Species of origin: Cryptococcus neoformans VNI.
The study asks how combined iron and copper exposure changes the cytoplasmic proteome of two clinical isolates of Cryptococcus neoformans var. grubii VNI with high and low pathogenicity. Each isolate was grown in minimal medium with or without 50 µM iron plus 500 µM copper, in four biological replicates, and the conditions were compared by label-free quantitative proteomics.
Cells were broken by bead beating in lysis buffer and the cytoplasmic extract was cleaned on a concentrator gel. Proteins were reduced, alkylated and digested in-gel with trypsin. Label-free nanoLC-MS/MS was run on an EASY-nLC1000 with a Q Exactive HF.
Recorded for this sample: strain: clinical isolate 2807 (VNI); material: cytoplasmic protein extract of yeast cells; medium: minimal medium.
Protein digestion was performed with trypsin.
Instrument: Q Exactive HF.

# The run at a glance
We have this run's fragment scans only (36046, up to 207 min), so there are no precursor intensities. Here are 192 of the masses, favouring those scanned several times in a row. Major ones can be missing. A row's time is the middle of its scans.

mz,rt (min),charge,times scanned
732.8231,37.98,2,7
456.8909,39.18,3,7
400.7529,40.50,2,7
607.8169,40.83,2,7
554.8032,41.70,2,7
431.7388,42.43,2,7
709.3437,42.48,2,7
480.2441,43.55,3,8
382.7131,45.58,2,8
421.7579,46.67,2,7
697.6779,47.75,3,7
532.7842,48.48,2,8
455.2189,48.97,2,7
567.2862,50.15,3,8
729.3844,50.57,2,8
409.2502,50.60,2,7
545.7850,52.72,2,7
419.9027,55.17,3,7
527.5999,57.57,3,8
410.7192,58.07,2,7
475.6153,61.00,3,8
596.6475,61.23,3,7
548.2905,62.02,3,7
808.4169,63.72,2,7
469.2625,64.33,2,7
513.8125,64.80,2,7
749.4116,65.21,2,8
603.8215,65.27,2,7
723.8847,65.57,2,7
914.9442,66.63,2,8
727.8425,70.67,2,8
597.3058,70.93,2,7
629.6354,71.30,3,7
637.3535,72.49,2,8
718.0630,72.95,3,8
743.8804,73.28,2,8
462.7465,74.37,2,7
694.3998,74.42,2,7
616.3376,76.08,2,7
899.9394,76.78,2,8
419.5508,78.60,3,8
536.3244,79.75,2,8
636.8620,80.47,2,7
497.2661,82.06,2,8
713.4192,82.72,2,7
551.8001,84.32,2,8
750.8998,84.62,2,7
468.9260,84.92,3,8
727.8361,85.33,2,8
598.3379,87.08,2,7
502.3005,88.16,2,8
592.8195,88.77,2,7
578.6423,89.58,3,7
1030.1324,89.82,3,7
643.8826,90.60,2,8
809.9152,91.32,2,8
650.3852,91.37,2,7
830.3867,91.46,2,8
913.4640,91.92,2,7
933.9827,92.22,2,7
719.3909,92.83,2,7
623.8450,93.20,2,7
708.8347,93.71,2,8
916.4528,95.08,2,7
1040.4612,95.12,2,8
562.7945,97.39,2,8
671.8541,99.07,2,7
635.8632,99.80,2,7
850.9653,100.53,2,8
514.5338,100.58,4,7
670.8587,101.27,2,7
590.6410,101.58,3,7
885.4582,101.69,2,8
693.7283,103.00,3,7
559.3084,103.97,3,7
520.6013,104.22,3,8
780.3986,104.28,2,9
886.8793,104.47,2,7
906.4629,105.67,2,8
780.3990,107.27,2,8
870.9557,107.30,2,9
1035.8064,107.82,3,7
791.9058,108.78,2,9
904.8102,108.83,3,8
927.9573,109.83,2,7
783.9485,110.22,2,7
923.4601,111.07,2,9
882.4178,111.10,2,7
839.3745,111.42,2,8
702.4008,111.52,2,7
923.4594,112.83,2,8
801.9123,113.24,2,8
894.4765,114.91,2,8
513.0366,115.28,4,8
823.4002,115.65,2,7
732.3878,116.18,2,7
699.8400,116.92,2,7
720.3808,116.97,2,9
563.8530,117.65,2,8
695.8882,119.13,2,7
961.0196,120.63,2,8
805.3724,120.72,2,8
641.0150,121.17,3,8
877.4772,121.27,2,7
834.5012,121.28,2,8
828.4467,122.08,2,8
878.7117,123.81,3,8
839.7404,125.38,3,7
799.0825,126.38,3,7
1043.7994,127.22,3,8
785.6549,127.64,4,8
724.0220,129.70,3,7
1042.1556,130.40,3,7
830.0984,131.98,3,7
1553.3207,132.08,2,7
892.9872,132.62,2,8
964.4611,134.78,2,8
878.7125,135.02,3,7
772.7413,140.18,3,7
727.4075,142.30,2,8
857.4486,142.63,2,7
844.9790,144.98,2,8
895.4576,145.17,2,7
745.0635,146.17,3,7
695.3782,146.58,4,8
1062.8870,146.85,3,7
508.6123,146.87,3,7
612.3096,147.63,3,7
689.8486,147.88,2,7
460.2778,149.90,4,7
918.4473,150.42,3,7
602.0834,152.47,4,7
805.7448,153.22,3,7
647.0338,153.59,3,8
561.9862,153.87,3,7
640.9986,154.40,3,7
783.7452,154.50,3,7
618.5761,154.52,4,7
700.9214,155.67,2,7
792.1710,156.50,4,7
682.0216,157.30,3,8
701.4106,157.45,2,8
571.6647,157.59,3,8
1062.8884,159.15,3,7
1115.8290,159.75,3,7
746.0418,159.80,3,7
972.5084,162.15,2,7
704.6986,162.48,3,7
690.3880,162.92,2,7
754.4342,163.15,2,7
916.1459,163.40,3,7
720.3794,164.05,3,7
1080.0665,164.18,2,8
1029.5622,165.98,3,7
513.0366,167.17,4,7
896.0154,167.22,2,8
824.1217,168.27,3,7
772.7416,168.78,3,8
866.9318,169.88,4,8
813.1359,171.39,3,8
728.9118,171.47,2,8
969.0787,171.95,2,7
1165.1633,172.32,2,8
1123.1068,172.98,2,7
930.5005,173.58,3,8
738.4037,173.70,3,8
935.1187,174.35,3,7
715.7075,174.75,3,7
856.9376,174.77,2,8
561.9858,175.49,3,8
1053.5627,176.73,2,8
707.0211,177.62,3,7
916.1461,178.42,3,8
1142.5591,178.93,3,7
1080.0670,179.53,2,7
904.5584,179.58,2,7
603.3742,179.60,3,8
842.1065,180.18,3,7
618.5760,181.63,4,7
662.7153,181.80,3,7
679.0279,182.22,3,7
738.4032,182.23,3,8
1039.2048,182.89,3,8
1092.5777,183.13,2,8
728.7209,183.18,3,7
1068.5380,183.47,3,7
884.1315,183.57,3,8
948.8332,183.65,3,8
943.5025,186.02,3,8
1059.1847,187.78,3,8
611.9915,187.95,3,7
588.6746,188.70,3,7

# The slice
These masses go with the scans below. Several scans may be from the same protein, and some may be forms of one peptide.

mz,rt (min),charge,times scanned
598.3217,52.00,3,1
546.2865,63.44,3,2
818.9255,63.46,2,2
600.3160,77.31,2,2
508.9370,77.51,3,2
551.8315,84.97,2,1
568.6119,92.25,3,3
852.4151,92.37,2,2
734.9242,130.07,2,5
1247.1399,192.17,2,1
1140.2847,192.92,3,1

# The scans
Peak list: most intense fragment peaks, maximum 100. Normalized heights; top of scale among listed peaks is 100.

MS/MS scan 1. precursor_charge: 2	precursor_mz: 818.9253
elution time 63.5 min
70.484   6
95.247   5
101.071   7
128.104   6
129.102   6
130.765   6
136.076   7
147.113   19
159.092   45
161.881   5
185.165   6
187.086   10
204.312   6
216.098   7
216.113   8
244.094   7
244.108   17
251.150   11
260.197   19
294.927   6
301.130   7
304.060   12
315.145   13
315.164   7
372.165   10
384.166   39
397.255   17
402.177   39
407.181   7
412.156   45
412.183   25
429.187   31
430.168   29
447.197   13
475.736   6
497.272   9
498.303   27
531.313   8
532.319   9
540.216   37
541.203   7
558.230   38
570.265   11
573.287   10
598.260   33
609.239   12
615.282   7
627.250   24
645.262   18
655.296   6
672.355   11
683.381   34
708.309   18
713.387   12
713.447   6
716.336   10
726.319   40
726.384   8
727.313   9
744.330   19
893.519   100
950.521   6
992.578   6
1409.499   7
Likeliest peptide: EGGWQSVPIGQTHLK (confidence 99%)
From: Vacuolar protein (CNAG_01314, J9VKQ6)
Peak annotations: 147.11 (y1), 260.20 (y2), 397.26 (y3), 498.30 (y4), 683.38 (y6), 893.52 (y8), 992.58 (y9), 244.09 (b3), 430.17 (b4), 558.23 (b5), 645.26 (b6), 744.33 (b7), 129.10 (y1-H2O), 531.31 (y10-H2O 2+), 412.16 (b4-H2O), 540.22 (b5-H2O), 541.20 (b5-NH3), 627.25 (b6-H2O), 726.32 (b7-H2O), 216.10 (a3), 402.18 (a4), 716.34 (a7), 216.11 (internal GW-CO), 244.11 (internal GW), 251.15 (internal HL), 301.13 (internal GGW), 315.15 (internal WQ), 315.16 (internal QSV), 372.17 (internal GWQ), 429.19 (internal GGWQ), 497.27 (internal PIGQT), 101.07 (Q immonium), 159.09 (W immonium)

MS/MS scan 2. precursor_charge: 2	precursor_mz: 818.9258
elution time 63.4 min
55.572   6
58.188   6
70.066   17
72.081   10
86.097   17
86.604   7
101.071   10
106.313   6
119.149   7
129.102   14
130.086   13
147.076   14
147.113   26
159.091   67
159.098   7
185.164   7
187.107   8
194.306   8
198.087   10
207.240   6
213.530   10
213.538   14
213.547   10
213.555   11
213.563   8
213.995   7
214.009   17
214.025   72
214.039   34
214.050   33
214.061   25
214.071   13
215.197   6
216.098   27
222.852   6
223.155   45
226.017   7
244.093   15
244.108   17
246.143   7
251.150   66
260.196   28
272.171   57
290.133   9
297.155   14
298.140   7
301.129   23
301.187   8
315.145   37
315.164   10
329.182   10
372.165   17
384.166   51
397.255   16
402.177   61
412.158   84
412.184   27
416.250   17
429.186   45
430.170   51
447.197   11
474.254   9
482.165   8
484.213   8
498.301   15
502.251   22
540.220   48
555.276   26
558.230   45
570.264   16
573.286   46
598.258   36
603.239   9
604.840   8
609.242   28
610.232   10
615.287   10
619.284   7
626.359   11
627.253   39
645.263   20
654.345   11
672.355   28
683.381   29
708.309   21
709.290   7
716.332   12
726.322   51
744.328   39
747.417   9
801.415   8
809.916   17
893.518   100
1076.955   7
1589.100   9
Same precursor as scan 1 and at about the same time. Shared peaks include that scan's b6, b7, y1, y2, y3, y4, y6 and y8.
Likeliest peptide: EGGWQSVPIGQTHLK (confidence 99%)
From: Vacuolar protein (CNAG_01314, J9VKQ6)
Peak annotations: 147.11 (y1), 260.20 (y2), 397.26 (y3), 498.30 (y4), 626.36 (y5), 683.38 (y6), 893.52 (y8), 244.09 (b3), 430.17 (b4), 558.23 (b5), 645.26 (b6), 744.33 (b7), 129.10 (y1-H2O), 130.09 (y1-NH3), 412.16 (b4-H2O), 540.22 (b5-H2O), 627.25 (b6-H2O), 726.32 (b7-H2O), 216.10 (a3), 402.18 (a4), 716.33 (a7), 809.92 (prec-H2O 2+), 297.16 (internal QSV-H2O), 301.13 (internal GGW), 315.16 (internal QSV), 372.17 (internal GWQ), 429.19 (internal GGWQ), 70.07 (P immonium), 72.08 (V immonium), 86.10 (L/I immonium), 101.07 (Q immonium), 159.09 (W immonium)

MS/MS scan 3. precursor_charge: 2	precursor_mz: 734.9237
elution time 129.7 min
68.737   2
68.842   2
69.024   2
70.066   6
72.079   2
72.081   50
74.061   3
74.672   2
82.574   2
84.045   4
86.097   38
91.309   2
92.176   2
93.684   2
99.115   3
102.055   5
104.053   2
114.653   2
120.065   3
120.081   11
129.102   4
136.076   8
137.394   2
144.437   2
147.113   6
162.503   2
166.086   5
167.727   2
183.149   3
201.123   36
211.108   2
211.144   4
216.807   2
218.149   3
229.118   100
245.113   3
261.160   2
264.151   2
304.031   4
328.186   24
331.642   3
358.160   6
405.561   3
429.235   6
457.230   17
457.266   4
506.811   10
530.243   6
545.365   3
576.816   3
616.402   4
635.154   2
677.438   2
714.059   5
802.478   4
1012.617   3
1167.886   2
Likeliest peptide: VEVEPIWATLLAK (confidence 99%)
From: Large subunit acidic ribosomal protein P1 (CNAG_00655, J9VJJ1)
Peak annotations: 147.11 (y1), 218.15 (y2), 545.37 (y5), 616.40 (y6), 802.48 (y7), 1012.62 (y9), 506.81 (y9 2+), 229.12 (b2), 328.19 (b3), 457.23 (b4), 129.10 (y1-H2O), 211.11 (b2-H2O), 201.12 (a2), 429.24 (a4), 183.15 (internal PI-CO), 211.14 (internal PI), 358.16 (internal EVE), 70.07 (P immonium), 72.08 (V immonium), 74.06 (T immonium), 84.05 (E-H2O immonium), 86.10 (L/I immonium), 102.06 (E immonium)

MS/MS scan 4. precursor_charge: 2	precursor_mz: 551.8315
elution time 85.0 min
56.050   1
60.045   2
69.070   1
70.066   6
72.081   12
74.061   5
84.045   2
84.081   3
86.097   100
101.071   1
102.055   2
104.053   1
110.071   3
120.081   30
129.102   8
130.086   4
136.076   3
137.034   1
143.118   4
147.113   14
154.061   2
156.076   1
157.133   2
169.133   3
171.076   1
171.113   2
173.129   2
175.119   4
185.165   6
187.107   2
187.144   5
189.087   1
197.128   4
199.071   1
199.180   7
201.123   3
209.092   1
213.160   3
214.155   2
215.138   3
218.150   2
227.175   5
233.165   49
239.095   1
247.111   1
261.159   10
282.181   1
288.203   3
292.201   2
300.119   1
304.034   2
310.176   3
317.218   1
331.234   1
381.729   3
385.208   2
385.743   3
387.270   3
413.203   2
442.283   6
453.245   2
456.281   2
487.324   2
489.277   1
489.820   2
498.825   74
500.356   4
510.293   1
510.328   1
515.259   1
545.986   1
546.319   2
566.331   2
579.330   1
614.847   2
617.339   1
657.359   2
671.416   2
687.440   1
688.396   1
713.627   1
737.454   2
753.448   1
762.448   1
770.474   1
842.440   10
Likeliest peptide: no peptide assigned

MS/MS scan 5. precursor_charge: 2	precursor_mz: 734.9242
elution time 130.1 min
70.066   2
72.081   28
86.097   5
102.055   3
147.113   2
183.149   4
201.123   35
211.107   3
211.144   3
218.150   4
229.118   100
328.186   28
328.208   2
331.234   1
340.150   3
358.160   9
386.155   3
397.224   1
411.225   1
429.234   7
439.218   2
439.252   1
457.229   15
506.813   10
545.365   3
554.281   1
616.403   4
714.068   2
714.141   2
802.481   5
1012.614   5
Same precursor as scan 3 and at about the same time. The peaks in common include that scan's b4, y1, y2, y5, y6, y7, y9 and y9 2+.
Likeliest peptide: VEVEPIWATLLAK (confidence 99%)
From: Large subunit acidic ribosomal protein P1 (CNAG_00655, J9VJJ1)
Peak annotations: 147.11 (y1), 218.15 (y2), 331.23 (y3), 545.37 (y5), 616.40 (y6), 802.48 (y7), 1012.61 (y9), 506.81 (y9 2+), 229.12 (b2), 328.19 (b3), 457.23 (b4), 554.28 (b5), 211.11 (b2-H2O), 439.22 (b4-H2O), 201.12 (a2), 429.23 (a4), 183.15 (internal PI-CO), 211.14 (internal PI), 340.15 (internal EVE-H2O), 358.16 (internal EVE), 397.22 (internal PIW), 439.25 (internal VEPI), 70.07 (P immonium), 72.08 (V immonium), 86.10 (L/I immonium), 102.06 (E immonium)

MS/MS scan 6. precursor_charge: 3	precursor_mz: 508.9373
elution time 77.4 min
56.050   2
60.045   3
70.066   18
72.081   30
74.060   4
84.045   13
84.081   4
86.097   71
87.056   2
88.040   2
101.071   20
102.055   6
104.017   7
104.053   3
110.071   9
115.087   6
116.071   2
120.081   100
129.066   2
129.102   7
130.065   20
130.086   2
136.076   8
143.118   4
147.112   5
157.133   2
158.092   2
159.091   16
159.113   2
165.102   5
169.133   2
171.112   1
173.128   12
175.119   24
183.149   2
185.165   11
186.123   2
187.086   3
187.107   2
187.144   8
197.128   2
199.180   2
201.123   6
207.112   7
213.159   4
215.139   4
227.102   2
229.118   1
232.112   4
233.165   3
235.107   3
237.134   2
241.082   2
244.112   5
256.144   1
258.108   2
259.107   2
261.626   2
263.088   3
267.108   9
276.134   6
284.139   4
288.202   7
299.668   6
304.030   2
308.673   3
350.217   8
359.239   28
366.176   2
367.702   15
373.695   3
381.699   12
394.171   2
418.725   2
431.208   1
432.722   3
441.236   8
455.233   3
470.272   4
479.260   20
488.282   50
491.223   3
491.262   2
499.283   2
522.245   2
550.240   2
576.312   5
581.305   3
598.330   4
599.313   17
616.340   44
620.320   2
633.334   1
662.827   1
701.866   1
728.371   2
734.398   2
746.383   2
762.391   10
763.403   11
Likeliest peptide: LVHEPWFQEAIR (confidence 99%)
From: Vacuolar protein (CNAG_01314, J9VKQ6)
Peak annotations: 175.12 (y1), 288.20 (y2), 359.24 (y3), 488.28 (y4), 616.34 (y5), 308.67 (y5 2+), 763.40 (y6), 213.16 (b2), 350.22 (b3), 479.26 (b4), 576.31 (b5), 762.39 (b6), 381.70 (b6 2+), 455.23 (b7 2+), 158.09 (y1-NH3), 470.27 (y4-H2O), 598.33 (y5-H2O), 599.31 (y5-NH3), 299.67 (y5-H2O 2+), 746.38 (y6-NH3), 373.70 (y6-NH3 2+), 185.17 (a2), 734.40 (a6), 227.10 (internal EP), 237.13 (internal VH), 256.14 (internal PW-CO), 258.11 (internal QE), 267.11 (internal HE), 276.13 (internal FQ), 284.14 (internal PW), 366.18 (internal VHE), 431.21 (internal PWF), 550.24 (internal HEPW), 70.07 (P immonium), 72.08 (V immonium), 84.05 (E-H2O immonium), 86.10 (L/I immonium), 101.07 (Q immonium), 102.06 (E immonium), 110.07 (H immonium), 120.08 (F immonium), 159.09 (W immonium)

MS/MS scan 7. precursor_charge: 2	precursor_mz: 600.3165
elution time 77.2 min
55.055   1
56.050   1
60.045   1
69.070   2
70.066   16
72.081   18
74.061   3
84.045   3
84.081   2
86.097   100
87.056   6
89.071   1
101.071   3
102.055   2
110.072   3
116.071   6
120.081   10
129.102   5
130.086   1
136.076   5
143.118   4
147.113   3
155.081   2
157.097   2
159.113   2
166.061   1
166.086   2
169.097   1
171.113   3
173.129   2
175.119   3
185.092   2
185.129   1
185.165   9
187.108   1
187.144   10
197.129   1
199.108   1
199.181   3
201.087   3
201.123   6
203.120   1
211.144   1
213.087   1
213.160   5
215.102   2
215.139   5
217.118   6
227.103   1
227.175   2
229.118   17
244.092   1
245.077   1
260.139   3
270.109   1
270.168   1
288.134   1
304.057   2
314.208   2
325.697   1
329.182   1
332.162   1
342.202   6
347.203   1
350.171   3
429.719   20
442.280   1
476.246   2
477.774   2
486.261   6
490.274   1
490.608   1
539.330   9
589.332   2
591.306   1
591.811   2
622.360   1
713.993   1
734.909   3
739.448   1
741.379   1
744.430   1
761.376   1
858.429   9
Likeliest peptide: IDIPGDLETAR (confidence 99%)
From: N-acetyltransferase domain-containing protein (CNAG_00289, J9VEJ0)
Peak annotations: 175.12 (y1), 347.20 (y3), 476.25 (y4), 589.33 (y5), 761.38 (y7), 858.43 (y8), 429.72 (y8 2+), 486.26 (y9 2+), 229.12 (b2), 342.20 (b3), 201.12 (a2), 314.21 (a3), 591.31 (prec-H2O 2+), 155.08 (internal PG), 211.14 (internal IP), 270.11 (internal PGD), 70.07 (P immonium), 74.06 (T immonium), 84.05 (E-H2O immonium), 86.10 (L/I immonium), 102.06 (E immonium), 591.81 (prec-H2O 2+ 13C)

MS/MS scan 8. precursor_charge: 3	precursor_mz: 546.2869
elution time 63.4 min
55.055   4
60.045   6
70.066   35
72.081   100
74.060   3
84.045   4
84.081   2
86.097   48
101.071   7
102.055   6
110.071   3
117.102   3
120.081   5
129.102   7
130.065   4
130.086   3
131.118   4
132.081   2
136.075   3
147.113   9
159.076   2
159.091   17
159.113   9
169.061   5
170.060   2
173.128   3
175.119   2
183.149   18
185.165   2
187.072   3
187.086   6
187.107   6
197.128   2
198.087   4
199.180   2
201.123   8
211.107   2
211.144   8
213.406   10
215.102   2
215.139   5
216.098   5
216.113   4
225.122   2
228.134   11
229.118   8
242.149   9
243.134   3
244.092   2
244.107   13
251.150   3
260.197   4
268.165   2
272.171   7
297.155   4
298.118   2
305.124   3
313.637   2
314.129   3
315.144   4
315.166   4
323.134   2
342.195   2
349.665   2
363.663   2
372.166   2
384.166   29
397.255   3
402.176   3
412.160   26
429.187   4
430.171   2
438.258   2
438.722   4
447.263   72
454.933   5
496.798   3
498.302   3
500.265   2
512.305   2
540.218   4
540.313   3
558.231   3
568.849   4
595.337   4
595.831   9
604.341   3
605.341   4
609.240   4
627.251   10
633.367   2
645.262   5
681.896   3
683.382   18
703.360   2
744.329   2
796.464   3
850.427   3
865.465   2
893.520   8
The same neutral mass as scan 2, in a different charge state and at about the same time. Recurring here: that scan's b6, b7, y1, y2, y3, y4, y6 and y8.
Likeliest peptide: EGGWQSVPIGQTHLK (confidence 99%)
From: Vacuolar protein (CNAG_01314, J9VKQ6)
Peak annotations: 147.11 (y1), 74.06 (y1 2+), 260.20 (y2), 397.26 (y3), 498.30 (y4), 683.38 (y6), 342.20 (y6 2+), 796.46 (y7), 893.52 (y8), 447.26 (y8 2+), 496.80 (y9 2+), 540.31 (y10 2+), 604.34 (y11 2+), 187.07 (b2), 244.09 (b3), 430.17 (b4), 558.23 (b5), 645.26 (b6), 744.33 (b7), 129.10 (y1-H2O), 130.09 (y1-NH3), 438.26 (y8-H2O 2+), 595.34 (y11-H2O 2+), 595.83 (y11-NH3 2+), 169.06 (b2-H2O), 412.16 (b4-H2O), 540.22 (b5-H2O), 627.25 (b6-H2O), 102.06 (a1), 159.08 (a2), 216.10 (a3), 402.18 (a4), 159.11 (internal SV-CO), 183.15 (internal PI-CO), 187.11 (internal SV), 197.13 (internal VP), 211.14 (internal PI), 216.11 (internal GW-CO), 244.11 (internal GW), 251.15 (internal HL), 268.17 (internal PIG), 297.16 (internal QSV-H2O), 315.14 (internal WQ), 315.17 (internal QSV), 372.17 (internal GWQ), 429.19 (internal GGWQ), 60.05 (S immonium), 70.07 (P immonium), 72.08 (V immonium), 84.05 (E-H2O immonium), 84.08 (K-NH3 immonium), 86.10 (L/I immonium), 101.07 (Q immonium), 110.07 (H immonium), 159.09 (W immonium)

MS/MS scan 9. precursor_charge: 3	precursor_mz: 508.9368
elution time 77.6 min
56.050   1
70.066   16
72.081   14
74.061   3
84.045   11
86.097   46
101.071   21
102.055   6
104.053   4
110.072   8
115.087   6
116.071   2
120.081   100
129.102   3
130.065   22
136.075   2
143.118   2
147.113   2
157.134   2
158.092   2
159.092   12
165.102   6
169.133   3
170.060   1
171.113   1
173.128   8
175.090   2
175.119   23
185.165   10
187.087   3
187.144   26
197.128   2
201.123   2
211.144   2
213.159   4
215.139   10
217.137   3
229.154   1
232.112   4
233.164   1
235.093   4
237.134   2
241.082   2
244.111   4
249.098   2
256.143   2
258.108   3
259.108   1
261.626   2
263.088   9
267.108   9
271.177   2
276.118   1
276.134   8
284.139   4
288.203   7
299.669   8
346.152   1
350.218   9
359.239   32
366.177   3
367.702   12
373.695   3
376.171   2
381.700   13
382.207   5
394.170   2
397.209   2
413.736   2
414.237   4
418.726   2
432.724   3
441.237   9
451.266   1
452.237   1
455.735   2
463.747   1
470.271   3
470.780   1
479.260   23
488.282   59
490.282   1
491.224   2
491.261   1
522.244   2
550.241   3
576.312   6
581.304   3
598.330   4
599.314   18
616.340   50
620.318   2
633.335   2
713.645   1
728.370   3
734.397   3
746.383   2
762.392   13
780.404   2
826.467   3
Same precursor as scan 6 and at about the same time. The peaks in common include scan 6's b5, b6, b6 2+, y1, y2, y3, y4 and y5.
Likeliest peptide: LVHEPWFQEAIR (confidence 99%)
From: Vacuolar protein (CNAG_01314, J9VKQ6)
Peak annotations: 175.12 (y1), 288.20 (y2), 359.24 (y3), 488.28 (y4), 616.34 (y5), 382.21 (y6 2+), 213.16 (b2), 350.22 (b3), 479.26 (b4), 576.31 (b5), 762.39 (b6), 381.70 (b6 2+), 158.09 (y1-NH3), 271.18 (y2-NH3), 470.27 (y4-H2O), 598.33 (y5-H2O), 599.31 (y5-NH3), 299.67 (y5-H2O 2+), 746.38 (y6-NH3), 373.70 (y6-NH3 2+), 185.17 (a2), 451.27 (a4), 734.40 (a6), 237.13 (internal VH), 249.10 (internal HE-H2O), 256.14 (internal PW-CO), 258.11 (internal QE), 267.11 (internal HE), 276.13 (internal FQ), 284.14 (internal PW), 366.18 (internal VHE), 550.24 (internal HEPW), 70.07 (P immonium), 72.08 (V immonium), 84.05 (E-H2O immonium), 86.10 (L/I immonium), 101.07 (Q immonium), 102.06 (E immonium), 110.07 (H immonium), 120.08 (F immonium), 159.09 (W immonium)

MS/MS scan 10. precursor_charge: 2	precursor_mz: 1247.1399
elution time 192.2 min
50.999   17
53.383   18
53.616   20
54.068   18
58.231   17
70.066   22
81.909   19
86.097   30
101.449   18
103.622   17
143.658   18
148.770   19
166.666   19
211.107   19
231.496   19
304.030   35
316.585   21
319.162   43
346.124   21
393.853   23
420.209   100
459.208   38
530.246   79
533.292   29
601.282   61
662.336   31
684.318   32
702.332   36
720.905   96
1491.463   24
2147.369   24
Likeliest peptide: (+42.01)-SSELAATYAALILADEGIEITGDK (confidence 90%)
From: Large subunit acidic ribosomal protein P1 (CNAG_00655, J9VJJ1)
Peak annotations: 319.16 (y3), 420.21 (y4), 533.29 (y5), 662.34 (y6), 346.12 (b3), 459.21 (b4), 530.25 (b5), 601.28 (b6), 702.33 (b7), 684.32 (b7-H2O), 86.10 (L/I immonium)

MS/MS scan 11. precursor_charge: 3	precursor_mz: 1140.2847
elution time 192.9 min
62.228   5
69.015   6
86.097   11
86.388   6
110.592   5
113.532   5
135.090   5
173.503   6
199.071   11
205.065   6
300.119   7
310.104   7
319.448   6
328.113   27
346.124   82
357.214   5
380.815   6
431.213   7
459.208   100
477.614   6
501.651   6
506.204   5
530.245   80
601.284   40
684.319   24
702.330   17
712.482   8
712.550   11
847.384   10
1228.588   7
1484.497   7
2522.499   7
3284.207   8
Against scan 10, this peptide measures about 925.57 Da heavier. Recurring here: scan 10's b3, b4, b5, b6 and b7.
Likeliest peptide: (+42.01)-SSELAATYAALILADEGIEITGDKIVTLTQAAK (confidence 60%)
From: Large subunit acidic ribosomal protein P1 (CNAG_00655, J9VJJ1), if the peptide is right
Peak annotations: 346.12 (b3), 459.21 (b4), 530.25 (b5), 601.28 (b6), 702.33 (b7), 199.07 (b2-H2O), 328.11 (b3-H2O), 684.32 (b7-H2O), 847.38 (b8-H2O), 431.21 (a4), 357.21 (internal DKI), 86.10 (L/I immonium)

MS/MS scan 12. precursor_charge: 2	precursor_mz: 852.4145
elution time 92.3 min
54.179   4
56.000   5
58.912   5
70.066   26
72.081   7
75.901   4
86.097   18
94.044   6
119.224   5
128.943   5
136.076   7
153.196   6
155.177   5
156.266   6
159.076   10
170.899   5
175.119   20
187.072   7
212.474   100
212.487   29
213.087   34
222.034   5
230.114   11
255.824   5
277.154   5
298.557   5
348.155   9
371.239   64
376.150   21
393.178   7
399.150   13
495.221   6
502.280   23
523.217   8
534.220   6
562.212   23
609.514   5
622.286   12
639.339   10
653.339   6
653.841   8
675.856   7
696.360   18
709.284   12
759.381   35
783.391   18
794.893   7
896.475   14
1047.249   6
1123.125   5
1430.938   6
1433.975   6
Likeliest peptide: DAPDYFVLSGHMPVR (confidence 99%)
From: Vacuolar protein (CNAG_01314, J9VKQ6)
Peak annotations: 175.12 (y1), 371.24 (y3), 502.28 (y4), 639.34 (y5), 696.36 (y6), 783.39 (y7), 896.48 (y8), 653.34 (y11 2+), 759.38 (y13 2+), 794.89 (y14 2+), 187.07 (b2), 399.15 (b4), 562.21 (b5), 709.28 (b6), 159.08 (a2), 534.22 (a5), 213.09 (internal PD), 376.15 (internal PDY), 523.22 (internal PDYF), 622.29 (internal PDYFV), 70.07 (P immonium), 72.08 (V immonium), 86.10 (L/I immonium), 136.08 (Y immonium), 653.84 (y11 2+ 13C)

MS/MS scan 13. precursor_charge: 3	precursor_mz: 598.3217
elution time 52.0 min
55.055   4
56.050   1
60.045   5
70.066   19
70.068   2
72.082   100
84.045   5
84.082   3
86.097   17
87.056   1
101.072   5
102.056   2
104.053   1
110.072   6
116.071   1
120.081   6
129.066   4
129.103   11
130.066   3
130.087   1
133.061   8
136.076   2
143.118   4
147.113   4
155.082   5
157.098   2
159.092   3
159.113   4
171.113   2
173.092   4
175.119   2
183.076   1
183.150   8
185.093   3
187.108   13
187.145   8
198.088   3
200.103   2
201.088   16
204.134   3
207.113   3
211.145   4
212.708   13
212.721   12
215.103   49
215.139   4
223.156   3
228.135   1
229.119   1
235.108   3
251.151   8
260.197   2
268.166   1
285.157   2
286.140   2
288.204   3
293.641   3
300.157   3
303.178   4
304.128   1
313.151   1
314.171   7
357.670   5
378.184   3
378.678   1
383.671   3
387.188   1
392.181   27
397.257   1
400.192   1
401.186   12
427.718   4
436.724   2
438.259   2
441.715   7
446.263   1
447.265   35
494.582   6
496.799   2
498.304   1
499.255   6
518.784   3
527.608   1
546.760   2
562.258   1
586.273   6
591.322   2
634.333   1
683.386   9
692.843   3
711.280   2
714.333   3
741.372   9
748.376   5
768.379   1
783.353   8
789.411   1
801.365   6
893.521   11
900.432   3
Against scan 8, the neutral mass is about 156.10 Da heavier. Shared peaks include that scan's y1, y2, y3, y4, y6, y8, y8 2+ and y9 2+. Shifted by that mass: scan 8's b3 to 400.19 (b4 here), b4 to 586.27 (b5 here), b5 to 714.33 (b6 here), b6 to 801.37 (b7 here), b7 to 900.43 (b8 here).
Likeliest peptide: REGGWQSVPIGQTHLK (confidence 99%)
From: Vacuolar protein (CNAG_01314, J9VKQ6)
Peak annotations: 147.11 (y1), 260.20 (y2), 397.26 (y3), 498.30 (y4), 683.39 (y6), 893.52 (y8), 447.27 (y8 2+), 496.80 (y9 2+), 400.19 (b4), 586.27 (b5), 293.64 (b5 2+), 714.33 (b6), 357.67 (b6 2+), 801.37 (b7), 401.19 (b7 2+), 900.43 (b8), 129.10 (y1-H2O), 130.09 (y1-NH3), 438.26 (y8-H2O 2+), 783.35 (b7-H2O), 392.18 (b7-H2O 2+), 441.72 (b8-H2O 2+), 143.12 (internal IG-CO), 159.11 (internal SV-CO), 171.11 (internal IG), 183.15 (internal PI-CO), 187.11 (internal SV), 211.15 (internal PI), 223.16 (internal HL-CO), 251.15 (internal HL), 268.17 (internal PIG), 634.33 (internal PIGQTH), 60.05 (S immonium), 70.07 (P immonium), 72.08 (V immonium), 84.05 (E-H2O immonium), 84.08 (K-NH3 immonium), 86.10 (L/I immonium), 101.07 (Q immonium), 102.06 (E immonium), 110.07 (H immonium), 159.09 (W immonium)

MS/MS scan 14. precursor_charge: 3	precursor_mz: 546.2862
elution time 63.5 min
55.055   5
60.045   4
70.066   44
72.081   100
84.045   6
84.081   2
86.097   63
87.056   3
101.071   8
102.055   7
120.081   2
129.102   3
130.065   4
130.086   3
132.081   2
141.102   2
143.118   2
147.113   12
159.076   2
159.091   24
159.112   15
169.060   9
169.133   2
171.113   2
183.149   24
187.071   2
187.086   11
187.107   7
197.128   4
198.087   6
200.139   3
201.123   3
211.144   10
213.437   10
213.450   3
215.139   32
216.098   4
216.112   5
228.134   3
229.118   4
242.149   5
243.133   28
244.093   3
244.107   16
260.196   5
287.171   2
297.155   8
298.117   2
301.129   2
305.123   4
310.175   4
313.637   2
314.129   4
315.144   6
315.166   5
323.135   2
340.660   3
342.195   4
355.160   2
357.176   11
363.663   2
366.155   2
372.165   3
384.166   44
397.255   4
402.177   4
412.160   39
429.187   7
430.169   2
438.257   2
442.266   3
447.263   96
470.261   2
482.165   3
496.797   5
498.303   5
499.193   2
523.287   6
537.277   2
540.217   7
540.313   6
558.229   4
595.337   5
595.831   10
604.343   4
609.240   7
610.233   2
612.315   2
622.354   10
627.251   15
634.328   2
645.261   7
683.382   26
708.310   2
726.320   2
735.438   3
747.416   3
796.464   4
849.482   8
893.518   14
The same neutral mass as scan 2, at another charge and at about the same time. Recurring here: scan 2's b5, b6, y1, y2, y3, y4, y6 and y8.
Likeliest peptide: EGGWQSVPIGQTHLK (confidence 99%)
From: Vacuolar protein (CNAG_01314, J9VKQ6)
Peak annotations: 147.11 (y1), 260.20 (y2), 397.26 (y3), 498.30 (y4), 683.38 (y6), 342.20 (y6 2+), 796.46 (y7), 893.52 (y8), 447.26 (y8 2+), 496.80 (y9 2+), 540.31 (y10 2+), 604.34 (y11 2+), 187.07 (b2), 244.09 (b3), 430.17 (b4), 558.23 (b5), 645.26 (b6), 129.10 (y1-H2O), 130.09 (y1-NH3), 438.26 (y8-H2O 2+), 595.34 (y11-H2O 2+), 595.83 (y11-NH3 2+), 169.06 (b2-H2O), 412.16 (b4-H2O), 540.22 (b5-H2O), 627.25 (b6-H2O), 726.32 (b7-H2O), 102.06 (a1), 159.08 (a2), 216.10 (a3), 402.18 (a4), 143.12 (internal IG-CO), 159.11 (internal SV-CO), 169.13 (internal VP-CO), 171.11 (internal IG), 183.15 (internal PI-CO), 187.11 (internal SV), 197.13 (internal VP), 211.14 (internal PI), 216.11 (internal GW-CO), 244.11 (internal GW), 297.16 (internal QSV-H2O), 301.13 (internal GGW), 315.14 (internal WQ), 315.17 (internal QSV), 372.17 (internal GWQ), 429.19 (internal GGWQ), 634.33 (internal PIGQTH), 60.05 (S immonium), 70.07 (P immonium), 72.08 (V immonium), 84.05 (E-H2O immonium), 84.08 (K-NH3 immonium), 86.10 (L/I immonium), 101.07 (Q immonium), 159.09 (W immonium)

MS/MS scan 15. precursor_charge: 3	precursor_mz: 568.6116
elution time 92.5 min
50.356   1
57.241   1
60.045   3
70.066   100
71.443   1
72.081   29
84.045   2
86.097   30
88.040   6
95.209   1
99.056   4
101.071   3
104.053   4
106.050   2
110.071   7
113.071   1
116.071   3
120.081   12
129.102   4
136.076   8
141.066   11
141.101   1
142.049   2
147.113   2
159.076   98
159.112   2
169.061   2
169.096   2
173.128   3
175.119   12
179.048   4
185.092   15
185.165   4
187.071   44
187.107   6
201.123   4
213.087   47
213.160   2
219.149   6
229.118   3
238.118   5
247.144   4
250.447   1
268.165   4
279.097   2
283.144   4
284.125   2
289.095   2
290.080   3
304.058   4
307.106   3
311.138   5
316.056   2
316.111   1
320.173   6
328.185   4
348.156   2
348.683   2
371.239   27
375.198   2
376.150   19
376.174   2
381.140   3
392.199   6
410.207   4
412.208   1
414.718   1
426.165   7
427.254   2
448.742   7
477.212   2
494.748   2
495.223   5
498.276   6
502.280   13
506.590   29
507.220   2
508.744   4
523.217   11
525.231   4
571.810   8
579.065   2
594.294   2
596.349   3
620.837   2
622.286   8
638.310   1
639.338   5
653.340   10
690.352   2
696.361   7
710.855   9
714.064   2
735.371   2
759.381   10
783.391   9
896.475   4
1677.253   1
The same neutral mass as scan 12, at another charge and at about the same time. The peaks in common include that scan's y3, y4, y5, y6, y7, y8, y11 2+ and y13 2+.
Likeliest peptide: DAPDYFVLSGHMPVR (confidence 99%)
From: Vacuolar protein (CNAG_01314, J9VKQ6)
Peak annotations: 175.12 (y1), 371.24 (y3), 502.28 (y4), 639.34 (y5), 320.17 (y5 2+), 696.36 (y6), 348.68 (y6 2+), 783.39 (y7), 392.20 (y7 2+), 896.48 (y8), 448.74 (y8 2+), 498.28 (y9 2+), 571.81 (y10 2+), 653.34 (y11 2+), 710.86 (y12 2+), 759.38 (y13 2+), 506.59 (y13 3+), 187.07 (b2), 284.13 (b3), 169.06 (b2-H2O), 381.14 (b4-H2O), 88.04 (a1), 159.08 (a2), 141.10 (internal AP-CO), 169.10 (internal AP), 173.13 (internal LS-CO), 185.09 (internal PD-CO), 185.17 (internal VL-CO), 201.12 (internal LS), 213.09 (internal PD), 213.16 (internal VL), 219.15 (internal FV-CO), 247.14 (internal FV), 279.10 (internal DY), 283.14 (internal YF-CO), 311.14 (internal YF), 376.15 (internal PDY), 410.21 (internal YFV), 426.17 (internal DYF), 523.22 (internal PDYF), 525.23 (internal DYFV), 622.29 (internal PDYFV), 735.37 (internal PDYFVL), 60.05 (S immonium), 70.07 (P immonium), 72.08 (V immonium), 86.10 (L/I immonium), 104.05 (M immonium), 110.07 (H immonium), 120.08 (F immonium), 136.08 (Y immonium)

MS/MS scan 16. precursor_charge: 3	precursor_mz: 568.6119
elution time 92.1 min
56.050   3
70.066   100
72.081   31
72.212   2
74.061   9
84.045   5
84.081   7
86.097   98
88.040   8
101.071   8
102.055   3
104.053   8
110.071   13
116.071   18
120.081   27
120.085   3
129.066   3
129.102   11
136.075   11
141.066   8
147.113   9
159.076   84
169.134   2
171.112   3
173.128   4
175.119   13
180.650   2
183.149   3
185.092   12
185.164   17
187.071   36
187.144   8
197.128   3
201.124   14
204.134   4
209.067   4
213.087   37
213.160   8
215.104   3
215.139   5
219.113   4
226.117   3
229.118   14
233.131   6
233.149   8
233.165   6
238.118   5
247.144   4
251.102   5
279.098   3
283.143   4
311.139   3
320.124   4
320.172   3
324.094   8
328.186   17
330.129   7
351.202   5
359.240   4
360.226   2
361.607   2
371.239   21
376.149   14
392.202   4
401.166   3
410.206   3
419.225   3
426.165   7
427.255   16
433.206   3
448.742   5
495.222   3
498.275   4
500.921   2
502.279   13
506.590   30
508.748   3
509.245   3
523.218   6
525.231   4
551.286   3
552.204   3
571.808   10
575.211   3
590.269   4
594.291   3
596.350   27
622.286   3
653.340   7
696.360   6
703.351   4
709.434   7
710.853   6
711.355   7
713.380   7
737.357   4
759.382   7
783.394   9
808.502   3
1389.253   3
The same neutral mass as scan 12, in a different charge state and at about the same time. Recurring here: that scan's b2, y1, y3, y4, y6, y7, y11 2+ and y13 2+.
Likeliest peptide: DAPDYFVLSGHMPVR (confidence 99%)
From: Vacuolar protein (CNAG_01314, J9VKQ6)
Peak annotations: 175.12 (y1), 371.24 (y3), 502.28 (y4), 320.17 (y5 2+), 696.36 (y6), 783.39 (y7), 392.20 (y7 2+), 448.74 (y8 2+), 498.28 (y9 2+), 571.81 (y10 2+), 653.34 (y11 2+), 710.85 (y12 2+), 759.38 (y13 2+), 506.59 (y13 3+), 187.07 (b2), 88.04 (a1), 159.08 (a2), 169.13 (internal PV-CO), 173.13 (internal LS-CO), 185.09 (internal PD-CO), 185.16 (internal VL-CO), 197.13 (internal PV), 201.12 (internal LS), 213.09 (internal PD), 213.16 (internal VL), 247.14 (internal FV), 251.10 (internal DY-CO), 279.10 (internal DY), 283.14 (internal YF-CO), 311.14 (internal YF), 360.23 (internal FVL), 376.15 (internal PDY), 410.21 (internal YFV), 426.17 (internal DYF), 523.22 (internal PDYF), 525.23 (internal DYFV), 622.29 (internal PDYFV), 70.07 (P immonium), 72.08 (V immonium), 86.10 (L/I immonium), 104.05 (M immonium), 110.07 (H immonium), 120.08 (F immonium), 136.08 (Y immonium), 711.36 (y12 2+ 13C)

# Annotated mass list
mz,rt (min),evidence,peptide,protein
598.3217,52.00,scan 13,REGGWQSVPIGQTHLK,Vacuolar protein (J9VKQ6)
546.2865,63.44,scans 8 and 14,EGGWQSVPIGQTHLK,Vacuolar protein (J9VKQ6)
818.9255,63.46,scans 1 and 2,EGGWQSVPIGQTHLK,Vacuolar protein (J9VKQ6)
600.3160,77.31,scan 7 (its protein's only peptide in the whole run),IDIPGDLETAR,N-acetyltransferase domain-containing protein (J9VEJ0) (rests on one peptide)
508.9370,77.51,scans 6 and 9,LVHEPWFQEAIR,Vacuolar protein (J9VKQ6)
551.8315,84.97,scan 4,unknown,-
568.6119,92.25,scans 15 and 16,DAPDYFVLSGHMPVR,Vacuolar protein (J9VKQ6)
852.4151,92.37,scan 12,DAPDYFVLSGHMPVR,Vacuolar protein (J9VKQ6)
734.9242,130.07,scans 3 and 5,VEVEPIWATLLAK,Large subunit acidic ribosomal protein P1 (J9VJJ1)
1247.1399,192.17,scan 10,(+42.01)-SSELAATYAALILADEGIEITGDK,Large subunit acidic ribosomal protein P1 (J9VJJ1)
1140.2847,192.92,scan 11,(+42.01)-SSELAATYAALILADEGIEITGDKIVTLTQAAK (uncertain),"Large subunit acidic ribosomal protein P1 (J9VJJ1), if the peptide is right"

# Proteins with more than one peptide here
- Scans 1, 2, 6, 8, 9, 12, 13, 14, 15 and 16: 4 peptides of Vacuolar protein (CNAG_01314, J9VKQ6). These scans cover residues 151-166 and 199-225 of its 604 residues.
- Scans 3, 5 and 10: 2 peptides of Large subunit acidic ribosomal protein P1 (CNAG_00655, J9VJJ1). These scans cover residues 2-25 and 35-47 of its 109 residues. Scan 11 may belong here too.